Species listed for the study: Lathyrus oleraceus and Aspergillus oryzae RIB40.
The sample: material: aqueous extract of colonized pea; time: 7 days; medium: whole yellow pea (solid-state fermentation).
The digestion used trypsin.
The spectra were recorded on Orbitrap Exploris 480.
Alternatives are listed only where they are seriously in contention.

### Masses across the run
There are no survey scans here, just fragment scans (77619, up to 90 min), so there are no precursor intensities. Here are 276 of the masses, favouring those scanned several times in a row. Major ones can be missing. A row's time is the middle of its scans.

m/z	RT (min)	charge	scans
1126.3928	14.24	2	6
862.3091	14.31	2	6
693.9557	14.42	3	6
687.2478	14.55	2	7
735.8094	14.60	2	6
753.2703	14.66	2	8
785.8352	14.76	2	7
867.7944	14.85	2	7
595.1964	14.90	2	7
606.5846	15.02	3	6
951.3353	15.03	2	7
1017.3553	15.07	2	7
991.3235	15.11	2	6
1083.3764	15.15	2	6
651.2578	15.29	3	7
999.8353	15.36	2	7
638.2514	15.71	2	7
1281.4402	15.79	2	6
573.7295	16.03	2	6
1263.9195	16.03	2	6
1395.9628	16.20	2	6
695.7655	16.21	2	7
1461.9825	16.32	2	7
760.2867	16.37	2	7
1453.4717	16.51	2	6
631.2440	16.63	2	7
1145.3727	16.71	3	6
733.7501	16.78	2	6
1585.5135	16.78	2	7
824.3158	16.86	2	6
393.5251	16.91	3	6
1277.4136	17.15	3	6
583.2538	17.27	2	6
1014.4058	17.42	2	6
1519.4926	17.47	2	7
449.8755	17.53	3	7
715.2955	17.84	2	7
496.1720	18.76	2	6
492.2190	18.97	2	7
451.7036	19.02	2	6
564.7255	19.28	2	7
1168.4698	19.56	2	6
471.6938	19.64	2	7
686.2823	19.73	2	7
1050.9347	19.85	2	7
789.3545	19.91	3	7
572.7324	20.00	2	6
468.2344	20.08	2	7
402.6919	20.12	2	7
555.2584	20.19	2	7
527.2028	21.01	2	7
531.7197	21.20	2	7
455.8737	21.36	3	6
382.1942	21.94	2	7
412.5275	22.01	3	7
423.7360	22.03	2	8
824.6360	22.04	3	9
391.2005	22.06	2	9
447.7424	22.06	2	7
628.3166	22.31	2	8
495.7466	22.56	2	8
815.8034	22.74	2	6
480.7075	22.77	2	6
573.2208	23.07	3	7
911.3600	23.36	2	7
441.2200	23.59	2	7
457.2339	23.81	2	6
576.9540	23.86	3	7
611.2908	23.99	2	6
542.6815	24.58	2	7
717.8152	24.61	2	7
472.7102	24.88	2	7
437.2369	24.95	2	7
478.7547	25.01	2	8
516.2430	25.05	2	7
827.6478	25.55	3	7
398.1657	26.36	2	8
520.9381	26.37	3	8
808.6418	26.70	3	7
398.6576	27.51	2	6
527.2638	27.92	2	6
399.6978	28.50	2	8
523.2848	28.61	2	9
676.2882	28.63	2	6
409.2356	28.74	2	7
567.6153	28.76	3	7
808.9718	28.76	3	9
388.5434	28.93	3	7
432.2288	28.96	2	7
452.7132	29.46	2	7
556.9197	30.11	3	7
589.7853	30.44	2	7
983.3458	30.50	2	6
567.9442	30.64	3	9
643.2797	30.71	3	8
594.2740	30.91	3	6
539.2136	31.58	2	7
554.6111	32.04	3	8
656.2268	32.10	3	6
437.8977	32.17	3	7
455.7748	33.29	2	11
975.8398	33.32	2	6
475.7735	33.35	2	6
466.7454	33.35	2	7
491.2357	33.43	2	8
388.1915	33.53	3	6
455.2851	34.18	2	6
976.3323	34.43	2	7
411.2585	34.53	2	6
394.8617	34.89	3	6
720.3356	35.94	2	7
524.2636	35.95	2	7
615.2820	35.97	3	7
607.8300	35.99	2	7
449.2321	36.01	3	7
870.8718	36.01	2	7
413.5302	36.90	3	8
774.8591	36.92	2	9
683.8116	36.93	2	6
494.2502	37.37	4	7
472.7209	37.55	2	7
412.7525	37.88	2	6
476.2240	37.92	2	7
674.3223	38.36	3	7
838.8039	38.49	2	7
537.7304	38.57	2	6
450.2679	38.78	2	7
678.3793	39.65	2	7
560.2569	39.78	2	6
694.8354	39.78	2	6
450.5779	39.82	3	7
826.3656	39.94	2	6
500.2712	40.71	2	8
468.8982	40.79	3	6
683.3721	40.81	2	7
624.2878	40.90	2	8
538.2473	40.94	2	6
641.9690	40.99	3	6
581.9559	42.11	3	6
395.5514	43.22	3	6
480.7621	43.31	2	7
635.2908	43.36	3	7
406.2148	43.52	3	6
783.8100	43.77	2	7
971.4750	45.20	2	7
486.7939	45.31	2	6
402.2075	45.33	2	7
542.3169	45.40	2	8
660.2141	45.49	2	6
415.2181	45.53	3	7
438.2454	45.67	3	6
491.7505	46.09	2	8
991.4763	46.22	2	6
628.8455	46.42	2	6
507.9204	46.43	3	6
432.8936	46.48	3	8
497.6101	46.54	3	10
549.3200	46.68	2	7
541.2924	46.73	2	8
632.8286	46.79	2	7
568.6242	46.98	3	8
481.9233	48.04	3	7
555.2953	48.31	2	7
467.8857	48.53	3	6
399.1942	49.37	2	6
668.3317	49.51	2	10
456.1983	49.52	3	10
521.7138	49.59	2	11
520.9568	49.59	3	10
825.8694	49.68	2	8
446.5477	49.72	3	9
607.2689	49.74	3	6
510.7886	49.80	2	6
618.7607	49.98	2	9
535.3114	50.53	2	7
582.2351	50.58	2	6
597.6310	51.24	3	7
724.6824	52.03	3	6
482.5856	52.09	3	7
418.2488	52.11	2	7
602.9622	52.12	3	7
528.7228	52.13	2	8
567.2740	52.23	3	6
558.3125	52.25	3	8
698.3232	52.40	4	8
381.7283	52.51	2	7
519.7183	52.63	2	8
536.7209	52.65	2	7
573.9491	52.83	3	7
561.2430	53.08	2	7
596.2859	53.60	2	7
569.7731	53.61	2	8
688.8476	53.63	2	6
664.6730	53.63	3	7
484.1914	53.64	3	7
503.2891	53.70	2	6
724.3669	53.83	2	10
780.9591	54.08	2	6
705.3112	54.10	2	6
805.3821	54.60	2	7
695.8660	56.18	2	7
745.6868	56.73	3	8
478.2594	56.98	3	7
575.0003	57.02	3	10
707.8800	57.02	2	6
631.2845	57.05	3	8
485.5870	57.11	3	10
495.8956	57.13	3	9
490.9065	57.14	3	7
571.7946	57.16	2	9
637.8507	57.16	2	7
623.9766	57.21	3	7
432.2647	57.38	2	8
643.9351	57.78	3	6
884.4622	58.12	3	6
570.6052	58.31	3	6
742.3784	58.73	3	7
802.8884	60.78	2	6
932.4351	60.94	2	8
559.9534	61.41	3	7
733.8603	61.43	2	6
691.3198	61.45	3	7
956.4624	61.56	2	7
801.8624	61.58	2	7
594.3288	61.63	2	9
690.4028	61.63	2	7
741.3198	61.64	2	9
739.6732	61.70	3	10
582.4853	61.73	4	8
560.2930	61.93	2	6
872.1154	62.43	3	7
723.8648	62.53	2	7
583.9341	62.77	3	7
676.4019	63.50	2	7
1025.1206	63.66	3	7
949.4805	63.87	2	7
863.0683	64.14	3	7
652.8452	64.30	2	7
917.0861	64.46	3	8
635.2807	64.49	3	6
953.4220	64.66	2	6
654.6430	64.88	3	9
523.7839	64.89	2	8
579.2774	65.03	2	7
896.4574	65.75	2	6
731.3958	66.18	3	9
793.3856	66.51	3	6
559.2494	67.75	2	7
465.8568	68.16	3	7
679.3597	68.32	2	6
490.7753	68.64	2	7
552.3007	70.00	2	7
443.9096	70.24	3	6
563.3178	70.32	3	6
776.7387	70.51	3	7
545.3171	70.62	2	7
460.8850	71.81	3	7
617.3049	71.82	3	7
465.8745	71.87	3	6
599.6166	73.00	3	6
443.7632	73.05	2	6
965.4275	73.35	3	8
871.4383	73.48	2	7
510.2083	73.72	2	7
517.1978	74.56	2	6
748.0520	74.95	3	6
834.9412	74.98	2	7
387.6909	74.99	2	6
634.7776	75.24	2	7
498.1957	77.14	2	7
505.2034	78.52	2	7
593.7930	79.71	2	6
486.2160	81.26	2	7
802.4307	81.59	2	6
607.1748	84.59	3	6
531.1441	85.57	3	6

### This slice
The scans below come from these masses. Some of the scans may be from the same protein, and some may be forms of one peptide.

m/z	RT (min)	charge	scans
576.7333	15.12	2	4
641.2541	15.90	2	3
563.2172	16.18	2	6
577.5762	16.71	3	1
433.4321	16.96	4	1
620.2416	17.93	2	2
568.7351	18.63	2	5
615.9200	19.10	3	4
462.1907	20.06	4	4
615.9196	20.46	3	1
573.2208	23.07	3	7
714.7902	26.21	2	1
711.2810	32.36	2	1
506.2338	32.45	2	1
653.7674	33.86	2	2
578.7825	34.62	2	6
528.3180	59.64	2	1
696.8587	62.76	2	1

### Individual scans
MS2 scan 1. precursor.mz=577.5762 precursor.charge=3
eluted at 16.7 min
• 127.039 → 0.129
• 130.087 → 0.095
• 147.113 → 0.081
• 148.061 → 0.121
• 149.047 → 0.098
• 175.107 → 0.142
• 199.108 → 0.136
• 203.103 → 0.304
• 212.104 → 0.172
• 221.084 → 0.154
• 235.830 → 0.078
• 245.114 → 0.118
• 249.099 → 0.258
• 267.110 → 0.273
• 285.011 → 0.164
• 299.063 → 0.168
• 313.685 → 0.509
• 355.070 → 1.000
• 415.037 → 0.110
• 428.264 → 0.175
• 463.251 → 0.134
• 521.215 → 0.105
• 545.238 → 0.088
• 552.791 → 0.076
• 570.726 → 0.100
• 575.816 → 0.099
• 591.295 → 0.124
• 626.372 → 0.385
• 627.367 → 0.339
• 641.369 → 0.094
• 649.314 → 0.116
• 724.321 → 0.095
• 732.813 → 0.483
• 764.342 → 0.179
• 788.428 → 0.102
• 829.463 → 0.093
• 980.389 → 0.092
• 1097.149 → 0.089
What each peak is: 130.087: y1-NH3; 147.113: y1; 249.099: b2-H2O; 267.110: b2; 463.251: y3; 570.726: y9++; 591.295: b5; 649.314: y5; 732.813: y12++; 764.342: y6
Suggested sequence: EHPNLC[Carbamidomethyl]ESDADC[Carbamidomethyl]RK - 90%
Source protein: Albumin-1 A (P62926, Pisum sativum)

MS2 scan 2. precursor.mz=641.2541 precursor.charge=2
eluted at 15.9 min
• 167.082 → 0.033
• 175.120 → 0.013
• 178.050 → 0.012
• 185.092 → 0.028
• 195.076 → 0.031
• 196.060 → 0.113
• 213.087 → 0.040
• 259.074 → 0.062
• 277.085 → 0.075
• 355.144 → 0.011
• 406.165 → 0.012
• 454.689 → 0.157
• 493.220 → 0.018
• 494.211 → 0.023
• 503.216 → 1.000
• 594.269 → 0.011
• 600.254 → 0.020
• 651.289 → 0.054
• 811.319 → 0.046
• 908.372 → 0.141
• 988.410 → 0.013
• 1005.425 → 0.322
What each peak is: 175.120: y1; 213.087: b2-CH4SO; 259.074: b2-H2O; 277.085: b2; 355.144: int PPC[Carbamidomethyl]; 406.165: y7++; 454.689: y8++; 493.220: y4; 494.211: y9-H2O++; 503.216: y9++; 594.269: y5; 651.289: y6; 811.319: y7; 908.372: y8; 1005.425: y9
Suggested sequence: EM[Oxidation]PPC[Carbamidomethyl]GTSAC[Carbamidomethyl]R - 99%
Source protein: Albumin-1 A (P62926, Pisum sativum)

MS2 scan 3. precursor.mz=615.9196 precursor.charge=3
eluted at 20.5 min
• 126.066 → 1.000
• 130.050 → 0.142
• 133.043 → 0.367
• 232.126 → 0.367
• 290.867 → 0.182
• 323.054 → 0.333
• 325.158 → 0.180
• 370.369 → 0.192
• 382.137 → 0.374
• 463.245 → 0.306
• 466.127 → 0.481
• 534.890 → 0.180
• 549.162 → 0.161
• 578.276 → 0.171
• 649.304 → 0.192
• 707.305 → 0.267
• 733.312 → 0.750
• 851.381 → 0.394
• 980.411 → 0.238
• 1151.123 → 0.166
Relative to scan 1, this peptide measures about 115.03 Da heavier. Recurring here: scan 1's y3 and y5. Shifted by that mass: that scan's b2 to 382.137 (b3 here).
What each peak is: 133.043: imm. C(cam); 232.126: y3++; 325.158: y5++; 382.137: b3; 463.245: y3; 578.276: y4; 649.304: y5; 980.411: y8
Suggested sequence: DEHPNLC[Carbamidomethyl]ESDADC[Carbamidomethyl]RK - 90%
Source protein: Albumin-1 A (P62926, Pisum sativum)

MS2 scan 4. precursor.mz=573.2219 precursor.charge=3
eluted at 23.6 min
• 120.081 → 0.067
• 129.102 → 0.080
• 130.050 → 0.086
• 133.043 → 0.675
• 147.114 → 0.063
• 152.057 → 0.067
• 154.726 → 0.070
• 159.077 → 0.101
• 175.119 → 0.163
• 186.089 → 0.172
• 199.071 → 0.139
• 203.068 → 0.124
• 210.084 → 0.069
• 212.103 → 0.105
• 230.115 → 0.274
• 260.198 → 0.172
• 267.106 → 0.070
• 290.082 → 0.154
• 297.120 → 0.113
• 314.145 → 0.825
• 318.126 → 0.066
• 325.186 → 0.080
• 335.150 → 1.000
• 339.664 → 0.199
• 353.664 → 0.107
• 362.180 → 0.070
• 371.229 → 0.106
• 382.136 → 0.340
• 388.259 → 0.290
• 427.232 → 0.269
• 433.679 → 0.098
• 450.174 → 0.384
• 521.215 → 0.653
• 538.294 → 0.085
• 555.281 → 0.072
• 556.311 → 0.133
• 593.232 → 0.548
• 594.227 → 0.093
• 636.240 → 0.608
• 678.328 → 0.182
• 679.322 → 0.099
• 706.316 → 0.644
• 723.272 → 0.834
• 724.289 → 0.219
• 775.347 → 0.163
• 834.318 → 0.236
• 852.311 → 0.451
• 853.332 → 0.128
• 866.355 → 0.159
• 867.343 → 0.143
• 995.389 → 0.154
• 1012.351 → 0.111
Compared with scan 3, the neutral mass is about 128.09 Da lighter. Shared peaks include scan 3's b3. Moved by the same mass: scan 3's y3 to 335.150 (y2 here), y4 to 450.174 (y3 here), y5 to 521.215 (y4 here), y8 to 852.311 (y7 here).
What each peak is: 133.043: imm. C(cam); 175.119: y1; 203.068: int SD; 212.103: int PN; 290.082: int C[Carbamidomethyl]E; 297.120: b5++; 318.126: y2-NH3; 325.186: int PNL; 335.150: y2; 353.664: b6++; 382.136: b3; 433.679: b7++; 450.174: y3; 521.215: y4; 593.232: b5; 636.240: y5; 706.316: b6; 723.272: y6; 852.311: y7; 866.355: b7; 995.389: b8; 1012.351: y8
Suggested sequence: DEHPNLC[Carbamidomethyl]ESDADC[Carbamidomethyl]R - 99%
Source protein: Albumin-1 A (P62926, Pisum sativum)

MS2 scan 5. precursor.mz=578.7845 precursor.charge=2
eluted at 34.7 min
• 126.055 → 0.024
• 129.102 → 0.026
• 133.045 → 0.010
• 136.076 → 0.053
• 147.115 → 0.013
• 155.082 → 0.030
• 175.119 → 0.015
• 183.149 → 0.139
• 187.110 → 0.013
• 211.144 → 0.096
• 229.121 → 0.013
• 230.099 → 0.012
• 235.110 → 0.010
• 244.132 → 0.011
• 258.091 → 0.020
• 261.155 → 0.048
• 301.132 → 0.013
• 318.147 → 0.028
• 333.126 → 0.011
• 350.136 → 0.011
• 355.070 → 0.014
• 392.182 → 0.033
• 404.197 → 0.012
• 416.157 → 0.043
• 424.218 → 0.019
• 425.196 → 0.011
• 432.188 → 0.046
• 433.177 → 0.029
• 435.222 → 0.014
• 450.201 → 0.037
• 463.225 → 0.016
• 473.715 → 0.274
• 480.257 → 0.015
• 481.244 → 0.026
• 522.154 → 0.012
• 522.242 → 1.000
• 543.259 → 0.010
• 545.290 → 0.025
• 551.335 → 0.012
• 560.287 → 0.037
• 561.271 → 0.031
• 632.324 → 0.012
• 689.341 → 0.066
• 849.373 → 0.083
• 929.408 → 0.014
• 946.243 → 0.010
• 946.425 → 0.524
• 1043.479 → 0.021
What each peak is: 133.045: imm. C(cam); 175.119: y1; 183.149: a2; 211.144: b2; 230.099: int PC[Carbamidomethyl]-CO; 258.091: int PC[Carbamidomethyl]; 425.196: y7++; 473.715: y8++; 522.242: y9++; 545.290: y4; 632.324: y5; 689.341: y6; 849.373: y7; 929.408: y8-NH3; 946.425: y8; 1043.479: y9
Suggested sequence: IPPC[Carbamidomethyl]GSPLC[Carbamidomethyl]R - 99%
Source protein: a variant or close relative of Albumin-1 A (P62926, Pisum sativum)

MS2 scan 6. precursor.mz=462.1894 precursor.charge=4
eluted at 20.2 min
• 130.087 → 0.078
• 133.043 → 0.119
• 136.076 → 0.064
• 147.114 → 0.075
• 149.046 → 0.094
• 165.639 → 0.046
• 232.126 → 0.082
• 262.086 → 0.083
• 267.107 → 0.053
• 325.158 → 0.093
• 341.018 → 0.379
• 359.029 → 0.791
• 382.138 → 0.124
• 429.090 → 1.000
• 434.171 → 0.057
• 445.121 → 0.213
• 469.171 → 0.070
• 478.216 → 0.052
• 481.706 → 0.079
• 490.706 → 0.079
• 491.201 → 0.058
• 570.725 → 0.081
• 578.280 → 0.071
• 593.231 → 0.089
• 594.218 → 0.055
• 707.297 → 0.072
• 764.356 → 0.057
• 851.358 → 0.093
Same neutral mass as scan 3, in a different charge state and at about the same time. Shared peaks include scan 3's b3, y3++, y4 and y5++.
What each peak is: 130.087: y1-NH3; 133.043: imm. C(cam); 147.114: y1; 232.126: y3++; 325.158: y5++; 382.138: b3; 481.706: y8-H2O++; 490.706: y8++; 570.725: y9++; 578.280: y4; 593.231: b5; 851.358: y7
Suggested sequence: DEHPNLC[Carbamidomethyl]ESDADC[Carbamidomethyl]RK - 99%
Source protein: Albumin-1 A (P62926, Pisum sativum)

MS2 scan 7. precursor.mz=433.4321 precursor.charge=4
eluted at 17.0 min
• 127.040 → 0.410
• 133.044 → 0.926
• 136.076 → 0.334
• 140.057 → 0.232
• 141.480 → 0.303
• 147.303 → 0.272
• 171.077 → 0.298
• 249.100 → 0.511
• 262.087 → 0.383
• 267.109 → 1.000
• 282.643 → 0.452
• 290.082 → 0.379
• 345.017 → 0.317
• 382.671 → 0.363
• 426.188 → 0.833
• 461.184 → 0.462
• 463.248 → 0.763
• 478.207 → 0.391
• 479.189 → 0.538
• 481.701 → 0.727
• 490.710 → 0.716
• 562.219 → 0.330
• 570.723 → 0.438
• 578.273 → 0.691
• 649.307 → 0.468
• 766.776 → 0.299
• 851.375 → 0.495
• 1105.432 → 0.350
Same neutral mass as scan 1, in a different charge state and at about the same time. Shared peaks include scan 1's b2, y3, y5 and y9++.
What each peak is: 133.044: imm. C(cam); 249.100: b2-H2O; 262.087: int C[Carbamidomethyl]E-CO; 267.109: b2; 290.082: int C[Carbamidomethyl]E; 382.671: y6++; 426.188: y7++; 461.184: b4-NH3; 463.248: y3; 478.207: b4; 481.701: y8-H2O++; 490.710: y8++; 562.219: y9-NH3++; 570.723: y9++; 578.273: y4; 649.307: y5; 851.375: y7
Suggested sequence: EHPNLC[Carbamidomethyl]ESDADC[Carbamidomethyl]RK - 90%
Source protein: Albumin-1 A (P62926, Pisum sativum)

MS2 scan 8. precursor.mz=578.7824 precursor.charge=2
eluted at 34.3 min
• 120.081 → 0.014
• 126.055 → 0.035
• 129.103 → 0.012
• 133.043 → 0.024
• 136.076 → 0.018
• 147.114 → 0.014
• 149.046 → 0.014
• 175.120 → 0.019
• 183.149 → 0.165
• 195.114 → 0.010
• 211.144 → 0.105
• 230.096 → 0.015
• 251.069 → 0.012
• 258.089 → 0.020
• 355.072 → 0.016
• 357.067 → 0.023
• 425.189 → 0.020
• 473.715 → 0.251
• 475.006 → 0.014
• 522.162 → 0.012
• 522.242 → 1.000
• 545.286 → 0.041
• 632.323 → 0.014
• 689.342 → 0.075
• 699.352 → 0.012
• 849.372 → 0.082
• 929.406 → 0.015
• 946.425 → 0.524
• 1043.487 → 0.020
Same precursor as scan 5 and at about the same time. Shared peaks include scan 5's y5, y6, y7, y7++, y8, y8++, y9 and y9++.
What each peak is: 133.043: imm. C(cam); 175.120: y1; 183.149: a2; 195.114: int PP; 211.144: b2; 230.096: int PC[Carbamidomethyl]-CO; 258.089: int PC[Carbamidomethyl]; 425.189: y7++; 473.715: y8++; 522.242: y9++; 545.286: y4; 632.323: y5; 689.342: y6; 849.372: y7; 929.406: y8-NH3; 946.425: y8; 1043.487: y9
Suggested sequence: IPPC[Carbamidomethyl]GSPLC[Carbamidomethyl]R - 99%
Source protein: a variant or close relative of Albumin-1 A (P62926, Pisum sativum)

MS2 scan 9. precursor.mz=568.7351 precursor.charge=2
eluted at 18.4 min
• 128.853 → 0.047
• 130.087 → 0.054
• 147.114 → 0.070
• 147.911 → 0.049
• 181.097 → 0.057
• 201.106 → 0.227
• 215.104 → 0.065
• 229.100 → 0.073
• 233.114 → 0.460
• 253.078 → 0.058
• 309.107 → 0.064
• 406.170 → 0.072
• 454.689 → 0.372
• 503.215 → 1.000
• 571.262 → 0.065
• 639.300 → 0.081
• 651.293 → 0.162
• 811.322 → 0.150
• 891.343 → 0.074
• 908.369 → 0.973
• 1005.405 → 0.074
Against scan 2, this peptide measures about 145.04 Da lighter. Recurring here: scan 2's y6, y7, y7++, y8, y8++, y9 and y9++.
What each peak is: 201.106: a2; 229.100: b2; 406.170: y7++; 454.689: y8++; 503.215: y9++; 651.293: y6; 811.322: y7; 891.343: y8-NH3; 908.369: y8; 1005.405: y9
Suggested sequence: MPPC[Carbamidomethyl]GTSAC[Carbamidomethyl]R - 85%
Source protein: Albumin-1 A (P62926, Pisum sativum)

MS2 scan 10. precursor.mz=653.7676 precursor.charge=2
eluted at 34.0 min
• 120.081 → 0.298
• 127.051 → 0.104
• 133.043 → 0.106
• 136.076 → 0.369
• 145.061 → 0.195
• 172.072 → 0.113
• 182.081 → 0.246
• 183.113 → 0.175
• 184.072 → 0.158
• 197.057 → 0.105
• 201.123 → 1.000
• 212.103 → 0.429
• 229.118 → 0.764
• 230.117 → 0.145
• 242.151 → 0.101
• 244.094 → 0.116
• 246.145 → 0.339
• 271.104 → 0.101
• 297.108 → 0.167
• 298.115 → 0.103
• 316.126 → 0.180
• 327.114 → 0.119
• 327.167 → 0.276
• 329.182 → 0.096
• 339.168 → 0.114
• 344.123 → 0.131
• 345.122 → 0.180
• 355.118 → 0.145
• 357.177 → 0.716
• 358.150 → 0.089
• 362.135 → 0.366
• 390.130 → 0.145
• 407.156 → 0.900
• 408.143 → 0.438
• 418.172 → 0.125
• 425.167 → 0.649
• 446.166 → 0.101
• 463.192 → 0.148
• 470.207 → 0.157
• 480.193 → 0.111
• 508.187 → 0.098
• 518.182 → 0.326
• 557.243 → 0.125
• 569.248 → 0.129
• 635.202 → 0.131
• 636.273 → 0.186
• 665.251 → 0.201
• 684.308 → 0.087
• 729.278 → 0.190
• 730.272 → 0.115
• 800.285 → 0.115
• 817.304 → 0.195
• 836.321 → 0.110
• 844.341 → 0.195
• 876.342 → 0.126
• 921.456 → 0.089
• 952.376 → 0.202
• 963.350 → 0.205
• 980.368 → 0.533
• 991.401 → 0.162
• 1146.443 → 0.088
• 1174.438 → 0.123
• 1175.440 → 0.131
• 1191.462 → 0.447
What each peak is: 120.081: imm. F; 127.051: b2-H2O; 133.043: imm. C(cam); 136.076: imm. Y; 145.061: b2; 184.072: b3-H2O; 212.103: y2-H2O; 230.117: y2; 298.115: b4-H2O; 316.126: b4; 327.167: y3; 355.118: int C[Carbamidomethyl]GH; 358.150: int GHY; 446.166: b5-NH3; 463.192: b5; 518.182: int C[Carbamidomethyl]GHY; 684.308: y6; 800.285: b8-NH3; 817.304: b8; 844.341: y7; 952.376: a9; 963.350: b9-NH3; 980.368: b9; 991.401: y8; 1174.438: b11-NH3; 1175.440: b11-NH3 13C; 1191.462: b11
Suggested sequence: GSGNFC[Carbamidomethyl]GHYPNP - 99%
Source protein: Albumin-1 A (P62926, Pisum sativum)

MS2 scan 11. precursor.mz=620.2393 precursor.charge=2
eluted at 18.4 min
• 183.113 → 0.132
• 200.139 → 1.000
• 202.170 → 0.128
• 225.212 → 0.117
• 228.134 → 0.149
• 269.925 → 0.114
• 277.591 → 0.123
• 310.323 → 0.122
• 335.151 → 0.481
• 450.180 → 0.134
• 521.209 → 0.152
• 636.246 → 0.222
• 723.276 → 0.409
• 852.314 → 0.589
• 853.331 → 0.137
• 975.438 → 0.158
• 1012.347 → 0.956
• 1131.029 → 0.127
Relative to scan 4, the neutral mass is about 478.18 Da lighter. The peaks in common include scan 4's y2, y3, y4, y5, y6, y7 and y8. Moved by the same mass: scan 4's b6 to 228.134 (b2 here).
What each peak is: 200.139: a2; 228.134: b2; 335.151: y2; 450.180: y3; 521.209: y4; 636.246: y5; 723.276: y6; 852.314: y7; 1012.347: y8
Suggested sequence: NLC[Carbamidomethyl]ESDADC[Carbamidomethyl]R - 99%
Source protein: Albumin-1 A (P62926, Pisum sativum)

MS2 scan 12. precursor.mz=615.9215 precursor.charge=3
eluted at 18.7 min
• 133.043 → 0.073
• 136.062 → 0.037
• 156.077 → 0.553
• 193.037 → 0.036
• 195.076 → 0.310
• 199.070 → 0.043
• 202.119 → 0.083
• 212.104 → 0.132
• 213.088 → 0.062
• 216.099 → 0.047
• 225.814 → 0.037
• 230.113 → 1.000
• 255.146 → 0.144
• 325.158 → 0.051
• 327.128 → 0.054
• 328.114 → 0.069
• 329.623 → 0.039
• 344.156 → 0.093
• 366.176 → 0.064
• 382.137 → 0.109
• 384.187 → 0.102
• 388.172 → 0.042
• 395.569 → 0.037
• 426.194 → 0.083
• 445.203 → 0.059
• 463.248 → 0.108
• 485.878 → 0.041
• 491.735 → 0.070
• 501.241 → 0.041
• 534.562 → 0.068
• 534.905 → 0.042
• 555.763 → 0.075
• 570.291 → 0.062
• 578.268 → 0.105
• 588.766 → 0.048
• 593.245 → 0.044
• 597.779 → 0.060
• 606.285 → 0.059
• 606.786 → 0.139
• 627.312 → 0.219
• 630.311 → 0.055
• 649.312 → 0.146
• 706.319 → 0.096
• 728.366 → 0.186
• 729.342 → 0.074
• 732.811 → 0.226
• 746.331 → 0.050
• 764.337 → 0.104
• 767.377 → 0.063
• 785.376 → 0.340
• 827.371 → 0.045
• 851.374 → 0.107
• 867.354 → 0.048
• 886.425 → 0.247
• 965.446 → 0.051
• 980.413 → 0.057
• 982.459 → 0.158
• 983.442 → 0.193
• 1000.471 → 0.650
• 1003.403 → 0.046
The same precursor as scan 3, but 2 min earlier. The peaks in common include that scan's b3, y3, y4, y5, y5++ and y8.
What each peak is: 133.043: imm. C(cam); 325.158: y5++; 382.137: b3; 426.194: y7++; 463.248: y3; 534.562: y13+++; 578.268: y4; 649.312: y5; 706.319: b6; 732.811: y12++; 746.331: y6-H2O; 764.337: y6; 851.374: y7; 980.413: y8
Suggested sequence: DEHPNLC[Carbamidomethyl]ESDADC[Carbamidomethyl]RK - 99%
Source protein: Albumin-1 A (P62926, Pisum sativum)

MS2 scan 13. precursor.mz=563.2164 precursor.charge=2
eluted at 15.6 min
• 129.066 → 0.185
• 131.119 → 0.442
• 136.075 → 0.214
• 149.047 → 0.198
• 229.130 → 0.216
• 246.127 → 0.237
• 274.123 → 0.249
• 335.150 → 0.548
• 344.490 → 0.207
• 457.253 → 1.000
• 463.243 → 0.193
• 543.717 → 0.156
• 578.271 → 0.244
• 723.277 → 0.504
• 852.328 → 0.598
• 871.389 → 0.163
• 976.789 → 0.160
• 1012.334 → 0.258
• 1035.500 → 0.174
Against scan 11, this peptide measures about 114.05 Da lighter. Recurring here: that scan's y2, y6, y7 and y8.
What each peak is: 246.127: a2; 274.123: b2; 335.150: y2; 723.277: y6; 852.328: y7; 1012.334: y8
Suggested sequence: LC[Carbamidomethyl]ESDADC[Carbamidomethyl]R - 99%
Source protein: Albumin-1 A (P62926, Pisum sativum)

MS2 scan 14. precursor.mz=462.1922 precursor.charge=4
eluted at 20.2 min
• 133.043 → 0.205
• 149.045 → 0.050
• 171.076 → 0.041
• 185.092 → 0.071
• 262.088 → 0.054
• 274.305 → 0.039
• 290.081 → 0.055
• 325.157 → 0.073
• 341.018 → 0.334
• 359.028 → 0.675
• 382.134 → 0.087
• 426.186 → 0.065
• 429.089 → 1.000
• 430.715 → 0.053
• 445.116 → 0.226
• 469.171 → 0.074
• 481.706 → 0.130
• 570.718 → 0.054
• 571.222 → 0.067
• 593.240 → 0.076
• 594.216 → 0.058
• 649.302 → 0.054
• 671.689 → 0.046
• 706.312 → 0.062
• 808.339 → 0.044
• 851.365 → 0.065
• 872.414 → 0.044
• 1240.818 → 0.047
Same neutral mass as scan 3, at another charge and at about the same time. The peaks in common include that scan's b3, y5 and y5++.
What each peak is: 133.043: imm. C(cam); 325.157: y5++; 382.134: b3; 426.186: y7++; 481.706: y8-H2O++; 570.718: y9++; 571.222: y9++ 13C; 649.302: y5; 706.312: b6; 851.365: y7
Suggested sequence: DEHPNLC[Carbamidomethyl]ESDADC[Carbamidomethyl]RK - 90%
Source protein: Albumin-1 A (P62926, Pisum sativum)

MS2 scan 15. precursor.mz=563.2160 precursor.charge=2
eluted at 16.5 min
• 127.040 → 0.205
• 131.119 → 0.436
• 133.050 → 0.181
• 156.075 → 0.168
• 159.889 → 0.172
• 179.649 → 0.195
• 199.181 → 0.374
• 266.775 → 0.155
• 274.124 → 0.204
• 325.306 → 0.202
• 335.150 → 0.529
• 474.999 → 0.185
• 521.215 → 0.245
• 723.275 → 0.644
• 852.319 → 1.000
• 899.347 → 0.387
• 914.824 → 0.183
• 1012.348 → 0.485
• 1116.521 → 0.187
Same precursor as scan 13. Recurring here: scan 13's b2, y2, y6, y7 and y8.
What each peak is: 274.124: b2; 335.150: y2; 521.215: y4; 723.275: y6; 852.319: y7; 1012.348: y8
Suggested sequence: LC[Carbamidomethyl]ESDADC[Carbamidomethyl]R - 99%
Source protein: Albumin-1 A (P62926, Pisum sativum)

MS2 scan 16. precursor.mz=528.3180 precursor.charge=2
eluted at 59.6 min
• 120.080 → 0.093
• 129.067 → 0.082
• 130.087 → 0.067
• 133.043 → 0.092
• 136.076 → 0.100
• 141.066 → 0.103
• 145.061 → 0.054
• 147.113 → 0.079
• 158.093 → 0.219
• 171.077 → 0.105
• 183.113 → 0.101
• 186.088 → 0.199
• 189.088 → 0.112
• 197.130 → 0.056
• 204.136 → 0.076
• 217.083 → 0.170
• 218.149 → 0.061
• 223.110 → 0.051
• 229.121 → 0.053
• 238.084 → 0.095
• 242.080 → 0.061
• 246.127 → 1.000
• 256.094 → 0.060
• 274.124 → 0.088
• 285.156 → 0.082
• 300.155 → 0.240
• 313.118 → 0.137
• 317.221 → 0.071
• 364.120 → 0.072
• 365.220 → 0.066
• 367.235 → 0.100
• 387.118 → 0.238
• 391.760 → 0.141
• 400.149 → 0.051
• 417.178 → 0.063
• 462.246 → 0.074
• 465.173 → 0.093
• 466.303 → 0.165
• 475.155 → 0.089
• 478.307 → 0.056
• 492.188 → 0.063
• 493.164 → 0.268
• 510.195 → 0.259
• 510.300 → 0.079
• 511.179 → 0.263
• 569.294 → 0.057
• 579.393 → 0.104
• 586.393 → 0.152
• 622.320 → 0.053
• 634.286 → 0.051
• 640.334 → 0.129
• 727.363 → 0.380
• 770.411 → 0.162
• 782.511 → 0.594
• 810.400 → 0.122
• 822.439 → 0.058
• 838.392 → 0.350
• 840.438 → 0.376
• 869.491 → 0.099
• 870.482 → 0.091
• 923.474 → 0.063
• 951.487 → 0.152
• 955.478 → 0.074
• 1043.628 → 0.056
What each peak is: 130.087: y1-NH3; 133.043: a1; 147.113: y1; 204.136: y2; 246.127: a2; 274.124: b2; 317.221: y3; 367.235: int IPVG; 391.760: y8++; 466.303: int PVGLV; 586.393: y6; 782.511: y8
Suggested sequence: C[Carbamidomethyl]IPVGLVIGK - 98%
Source protein: a variant or close relative of Albumin-1 A (P62926, Pisum sativum)

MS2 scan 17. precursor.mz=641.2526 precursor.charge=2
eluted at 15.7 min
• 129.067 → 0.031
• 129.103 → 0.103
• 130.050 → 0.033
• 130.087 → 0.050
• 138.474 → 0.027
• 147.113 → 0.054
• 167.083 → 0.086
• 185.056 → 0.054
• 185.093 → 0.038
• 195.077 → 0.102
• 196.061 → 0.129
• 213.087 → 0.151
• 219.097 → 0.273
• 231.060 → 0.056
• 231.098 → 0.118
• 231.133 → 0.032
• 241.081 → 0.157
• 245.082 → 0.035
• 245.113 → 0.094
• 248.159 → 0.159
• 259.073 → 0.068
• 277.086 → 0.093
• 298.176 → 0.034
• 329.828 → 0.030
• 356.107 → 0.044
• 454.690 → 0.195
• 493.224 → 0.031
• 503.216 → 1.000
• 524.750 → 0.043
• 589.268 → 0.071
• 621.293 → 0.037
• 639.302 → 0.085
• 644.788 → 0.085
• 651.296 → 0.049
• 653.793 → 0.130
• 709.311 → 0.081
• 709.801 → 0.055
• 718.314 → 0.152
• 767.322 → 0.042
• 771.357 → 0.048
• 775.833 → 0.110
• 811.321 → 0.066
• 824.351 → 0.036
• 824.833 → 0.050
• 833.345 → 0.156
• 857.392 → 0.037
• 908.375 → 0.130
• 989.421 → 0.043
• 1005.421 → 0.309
The same precursor as scan 2 and at about the same time. The peaks in common include that scan's b2, y4, y6, y7, y8, y8++, y9 and y9++.
What each peak is: 213.087: b2-CH4SO; 259.073: b2-H2O; 277.086: b2; 454.690: y8++; 493.224: y4; 503.216: y9++; 651.296: y6; 811.321: y7; 908.375: y8; 1005.421: y9
Suggested sequence: EM[Oxidation]PPC[Carbamidomethyl]GTSAC[Carbamidomethyl]R - 99%
Source protein: Albumin-1 A (P62926, Pisum sativum)

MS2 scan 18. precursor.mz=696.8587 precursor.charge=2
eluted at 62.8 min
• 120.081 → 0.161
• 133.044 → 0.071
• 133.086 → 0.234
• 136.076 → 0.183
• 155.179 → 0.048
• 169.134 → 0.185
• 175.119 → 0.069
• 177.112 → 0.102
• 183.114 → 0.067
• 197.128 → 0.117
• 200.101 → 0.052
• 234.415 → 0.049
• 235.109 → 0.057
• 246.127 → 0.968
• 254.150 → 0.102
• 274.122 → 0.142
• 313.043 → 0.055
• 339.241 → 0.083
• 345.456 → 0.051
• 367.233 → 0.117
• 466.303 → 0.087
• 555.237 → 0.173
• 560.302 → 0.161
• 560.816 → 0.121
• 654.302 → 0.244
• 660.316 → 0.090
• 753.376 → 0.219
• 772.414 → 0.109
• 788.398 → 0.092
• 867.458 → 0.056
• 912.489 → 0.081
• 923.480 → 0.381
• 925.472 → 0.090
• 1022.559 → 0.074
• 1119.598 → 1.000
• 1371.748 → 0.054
What each peak is: 133.044: a1; 136.076: imm. Y; 169.134: int PV-CO; 175.119: y1; 197.128: int PV; 246.127: a2; 254.150: int PVG; 274.122: b2; 367.233: int IPVG; 466.303: int PVGLV; 555.237: y4; 560.302: y10++; 654.302: y5; 753.376: y6; 923.480: y8; 1119.598: y10
Suggested sequence: C[Carbamidomethyl]IPVGLVVGYC[Carbamidomethyl]R - 99%
Source protein: Albumin-1 A (P62926, Pisum sativum)

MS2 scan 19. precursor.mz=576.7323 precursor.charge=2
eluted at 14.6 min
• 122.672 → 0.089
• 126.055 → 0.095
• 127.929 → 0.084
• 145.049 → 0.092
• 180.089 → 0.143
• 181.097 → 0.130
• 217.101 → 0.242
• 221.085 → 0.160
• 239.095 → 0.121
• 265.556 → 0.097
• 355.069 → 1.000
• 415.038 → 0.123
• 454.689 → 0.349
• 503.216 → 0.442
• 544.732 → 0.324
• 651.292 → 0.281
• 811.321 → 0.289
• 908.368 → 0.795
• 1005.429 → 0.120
Compared with scan 9, the neutral mass is about 15.99 Da heavier. Recurring here: that scan's y6, y7, y8, y8++ and y9++.
What each peak is: 181.097: b2-CH4SO; 217.101: a2; 454.689: y8++; 503.216: y9++; 544.732: prec-CH4SO++; 651.292: y6; 811.321: y7; 908.368: y8; 1005.429: y9
Suggested sequence: M[Oxidation]PPC[Carbamidomethyl]GTSAC[Carbamidomethyl]R - 90%
Source protein: Albumin-1 A (P62926, Pisum sativum)

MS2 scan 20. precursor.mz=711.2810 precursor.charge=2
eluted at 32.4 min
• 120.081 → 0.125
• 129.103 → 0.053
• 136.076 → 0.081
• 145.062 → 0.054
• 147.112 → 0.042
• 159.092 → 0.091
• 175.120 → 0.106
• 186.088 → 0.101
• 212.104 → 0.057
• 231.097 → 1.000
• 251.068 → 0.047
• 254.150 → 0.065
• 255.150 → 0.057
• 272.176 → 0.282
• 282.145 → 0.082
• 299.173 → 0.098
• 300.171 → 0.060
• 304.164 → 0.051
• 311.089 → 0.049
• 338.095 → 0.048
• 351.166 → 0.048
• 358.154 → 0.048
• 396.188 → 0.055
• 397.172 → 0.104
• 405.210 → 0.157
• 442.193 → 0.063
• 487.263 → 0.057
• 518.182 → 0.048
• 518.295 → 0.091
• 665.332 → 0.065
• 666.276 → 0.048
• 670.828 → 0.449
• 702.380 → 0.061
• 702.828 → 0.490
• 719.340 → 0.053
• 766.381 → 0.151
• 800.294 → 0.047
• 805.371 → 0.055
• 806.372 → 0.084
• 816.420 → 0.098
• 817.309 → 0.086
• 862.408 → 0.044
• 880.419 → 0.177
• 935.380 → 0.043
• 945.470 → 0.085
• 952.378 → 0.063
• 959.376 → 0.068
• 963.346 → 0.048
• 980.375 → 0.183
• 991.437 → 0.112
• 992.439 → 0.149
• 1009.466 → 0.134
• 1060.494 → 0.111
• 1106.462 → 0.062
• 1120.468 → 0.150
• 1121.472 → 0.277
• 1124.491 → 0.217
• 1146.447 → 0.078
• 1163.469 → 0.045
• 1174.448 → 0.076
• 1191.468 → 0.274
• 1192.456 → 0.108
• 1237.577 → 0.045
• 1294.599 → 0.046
Relative to scan 10, the neutral mass is about 115.03 Da heavier. Recurring here: scan 10's b2, b8, b9 and b11. Moved by the same mass: that scan's y3 to 442.193 (y4 here), y7 to 959.376 (y8 here).
What each peak is: 120.081: imm. F; 136.076: imm. Y; 145.062: b2; 231.097: y2; 358.154: int GHY; 442.193: y4; 518.182: int C[Carbamidomethyl]GHY; 800.294: b8-NH3; 817.309: b8; 952.378: a9; 959.376: y8; 963.346: b9-NH3; 980.375: b9; 1163.469: a11; 1174.448: b11-NH3; 1191.468: b11
Suggested sequence: GSGNFC[Carbamidomethyl]GHYPNPD - 70%
Source protein: Albumin-1 A (P62926, Pisum sativum), if the peptide is right

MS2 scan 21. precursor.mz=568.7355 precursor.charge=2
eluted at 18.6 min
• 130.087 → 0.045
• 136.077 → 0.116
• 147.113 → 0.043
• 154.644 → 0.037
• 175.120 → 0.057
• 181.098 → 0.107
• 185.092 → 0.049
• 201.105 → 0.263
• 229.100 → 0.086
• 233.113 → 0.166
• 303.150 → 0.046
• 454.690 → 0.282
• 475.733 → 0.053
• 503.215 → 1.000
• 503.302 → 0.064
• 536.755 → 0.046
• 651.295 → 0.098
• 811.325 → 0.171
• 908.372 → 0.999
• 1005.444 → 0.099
The same precursor as scan 9 and at about the same time. The peaks in common include scan 9's b2, y6, y7, y8, y8++ and y9++.
What each peak is: 175.120: y1; 201.105: a2; 229.100: b2; 454.690: y8++; 503.215: y9++; 651.295: y6; 811.325: y7; 908.372: y8; 1005.444: y9
Suggested sequence: MPPC[Carbamidomethyl]GTSAC[Carbamidomethyl]R - 99%
Source protein: Albumin-1 A (P62926, Pisum sativum)

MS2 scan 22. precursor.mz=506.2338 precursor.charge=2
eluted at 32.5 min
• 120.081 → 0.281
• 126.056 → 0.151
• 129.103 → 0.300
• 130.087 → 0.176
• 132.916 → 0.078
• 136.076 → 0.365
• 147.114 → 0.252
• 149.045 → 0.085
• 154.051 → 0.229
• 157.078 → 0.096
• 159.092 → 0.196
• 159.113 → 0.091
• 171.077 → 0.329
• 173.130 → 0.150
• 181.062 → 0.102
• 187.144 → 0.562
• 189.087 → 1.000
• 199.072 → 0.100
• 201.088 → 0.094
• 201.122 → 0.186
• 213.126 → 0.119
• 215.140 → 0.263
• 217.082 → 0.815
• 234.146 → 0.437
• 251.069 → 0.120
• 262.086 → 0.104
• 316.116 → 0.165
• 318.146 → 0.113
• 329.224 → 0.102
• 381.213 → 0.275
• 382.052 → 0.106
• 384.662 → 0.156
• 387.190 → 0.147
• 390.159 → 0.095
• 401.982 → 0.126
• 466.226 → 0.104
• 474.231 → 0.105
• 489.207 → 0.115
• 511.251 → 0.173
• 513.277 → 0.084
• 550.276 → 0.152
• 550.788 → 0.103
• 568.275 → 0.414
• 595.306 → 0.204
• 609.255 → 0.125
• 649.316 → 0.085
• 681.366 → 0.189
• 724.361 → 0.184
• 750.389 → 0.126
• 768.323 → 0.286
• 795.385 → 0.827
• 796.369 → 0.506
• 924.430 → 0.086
What each peak is: 120.081: imm. F; 129.103: y1-H2O; 130.087: y1-NH3; 147.114: y1; 189.087: a2; 199.072: b2-H2O; 217.082: b2; 234.146: y2; 316.116: int AED; 381.213: y3; 595.306: y5; 724.361: y6; 795.385: y7; 924.430: y8
Suggested sequence: SEAEDVFSK - 99%
Source protein: a variant or close relative of Albumin-1 A (P62926, Pisum sativum)

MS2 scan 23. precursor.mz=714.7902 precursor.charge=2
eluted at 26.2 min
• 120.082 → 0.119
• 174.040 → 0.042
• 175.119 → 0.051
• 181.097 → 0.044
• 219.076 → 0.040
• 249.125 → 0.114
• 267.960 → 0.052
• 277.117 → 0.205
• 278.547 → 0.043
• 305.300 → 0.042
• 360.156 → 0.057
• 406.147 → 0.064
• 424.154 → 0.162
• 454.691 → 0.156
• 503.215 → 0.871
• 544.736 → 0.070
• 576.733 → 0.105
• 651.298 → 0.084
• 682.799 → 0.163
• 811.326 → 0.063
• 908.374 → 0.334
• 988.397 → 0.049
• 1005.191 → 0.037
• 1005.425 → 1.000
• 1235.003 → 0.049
Compared with scan 2, this peptide measures about 147.07 Da heavier. Shared peaks include scan 2's y1, y6, y7, y8, y8++, y9 and y9++. Moved by the same mass: scan 2's b2 to 424.154 (b3 here).
What each peak is: 120.082: imm. F; 175.119: y1; 249.125: a2; 277.117: b2; 360.156: b3-CH4SO; 406.147: b3-H2O; 424.154: b3; 454.691: y8++; 503.215: y9++; 544.736: y10-CH4SO++; 576.733: y10++; 651.298: y6; 811.326: y7; 908.374: y8; 988.397: y9-NH3; 1005.425: y9
Suggested sequence: FEM[Oxidation]PPC[Carbamidomethyl]GTSAC[Carbamidomethyl]R - 99%
Source protein: Albumin-1 A (P62926, Pisum sativum)

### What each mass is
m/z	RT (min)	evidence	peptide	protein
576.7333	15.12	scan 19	M[Oxidation]PPC[Carbamidomethyl]GTSAC[Carbamidomethyl]R	Albumin-1 A (P62926)
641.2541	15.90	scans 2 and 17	EM[Oxidation]PPC[Carbamidomethyl]GTSAC[Carbamidomethyl]R	Albumin-1 A (P62926)
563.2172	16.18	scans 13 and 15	LC[Carbamidomethyl]ESDADC[Carbamidomethyl]R	Albumin-1 A (P62926)
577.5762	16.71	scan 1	EHPNLC[Carbamidomethyl]ESDADC[Carbamidomethyl]RK	Albumin-1 A (P62926)
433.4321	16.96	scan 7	EHPNLC[Carbamidomethyl]ESDADC[Carbamidomethyl]RK	Albumin-1 A (P62926)
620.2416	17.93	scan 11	NLC[Carbamidomethyl]ESDADC[Carbamidomethyl]R	Albumin-1 A (P62926)
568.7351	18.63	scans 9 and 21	MPPC[Carbamidomethyl]GTSAC[Carbamidomethyl]R	Albumin-1 A (P62926)
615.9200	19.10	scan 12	DEHPNLC[Carbamidomethyl]ESDADC[Carbamidomethyl]RK	Albumin-1 A (P62926)
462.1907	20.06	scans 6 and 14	DEHPNLC[Carbamidomethyl]ESDADC[Carbamidomethyl]RK	Albumin-1 A (P62926)
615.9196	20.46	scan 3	DEHPNLC[Carbamidomethyl]ESDADC[Carbamidomethyl]RK	Albumin-1 A (P62926)
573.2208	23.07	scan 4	DEHPNLC[Carbamidomethyl]ESDADC[Carbamidomethyl]R	Albumin-1 A (P62926)
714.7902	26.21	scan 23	FEM[Oxidation]PPC[Carbamidomethyl]GTSAC[Carbamidomethyl]R	Albumin-1 A (P62926)
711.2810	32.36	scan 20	GSGNFC[Carbamidomethyl]GHYPNPD (uncertain)	Albumin-1 A (P62926), if the peptide is right
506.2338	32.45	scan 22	SEAEDVFSK	a variant or close relative of Albumin-1 A (P62926)
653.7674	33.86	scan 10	GSGNFC[Carbamidomethyl]GHYPNP	Albumin-1 A (P62926)
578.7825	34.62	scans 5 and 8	IPPC[Carbamidomethyl]GSPLC[Carbamidomethyl]R	a variant or close relative of Albumin-1 A (P62926)
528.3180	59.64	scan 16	C[Carbamidomethyl]IPVGLVIGK	a variant or close relative of Albumin-1 A (P62926)
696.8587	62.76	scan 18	C[Carbamidomethyl]IPVGLVVGYC[Carbamidomethyl]R	Albumin-1 A (P62926)

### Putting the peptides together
- Scans 1, 2, 3, 4, 5, 6, 7, 8, 9, 10, 11, 12, 13, 14, 15, 16, 17, 18, 19, 21, 22 and 23: 13 peptides of Albumin-1 A (P62926, Pisum sativum) or of its close relatives. Scan 20 may belong here too.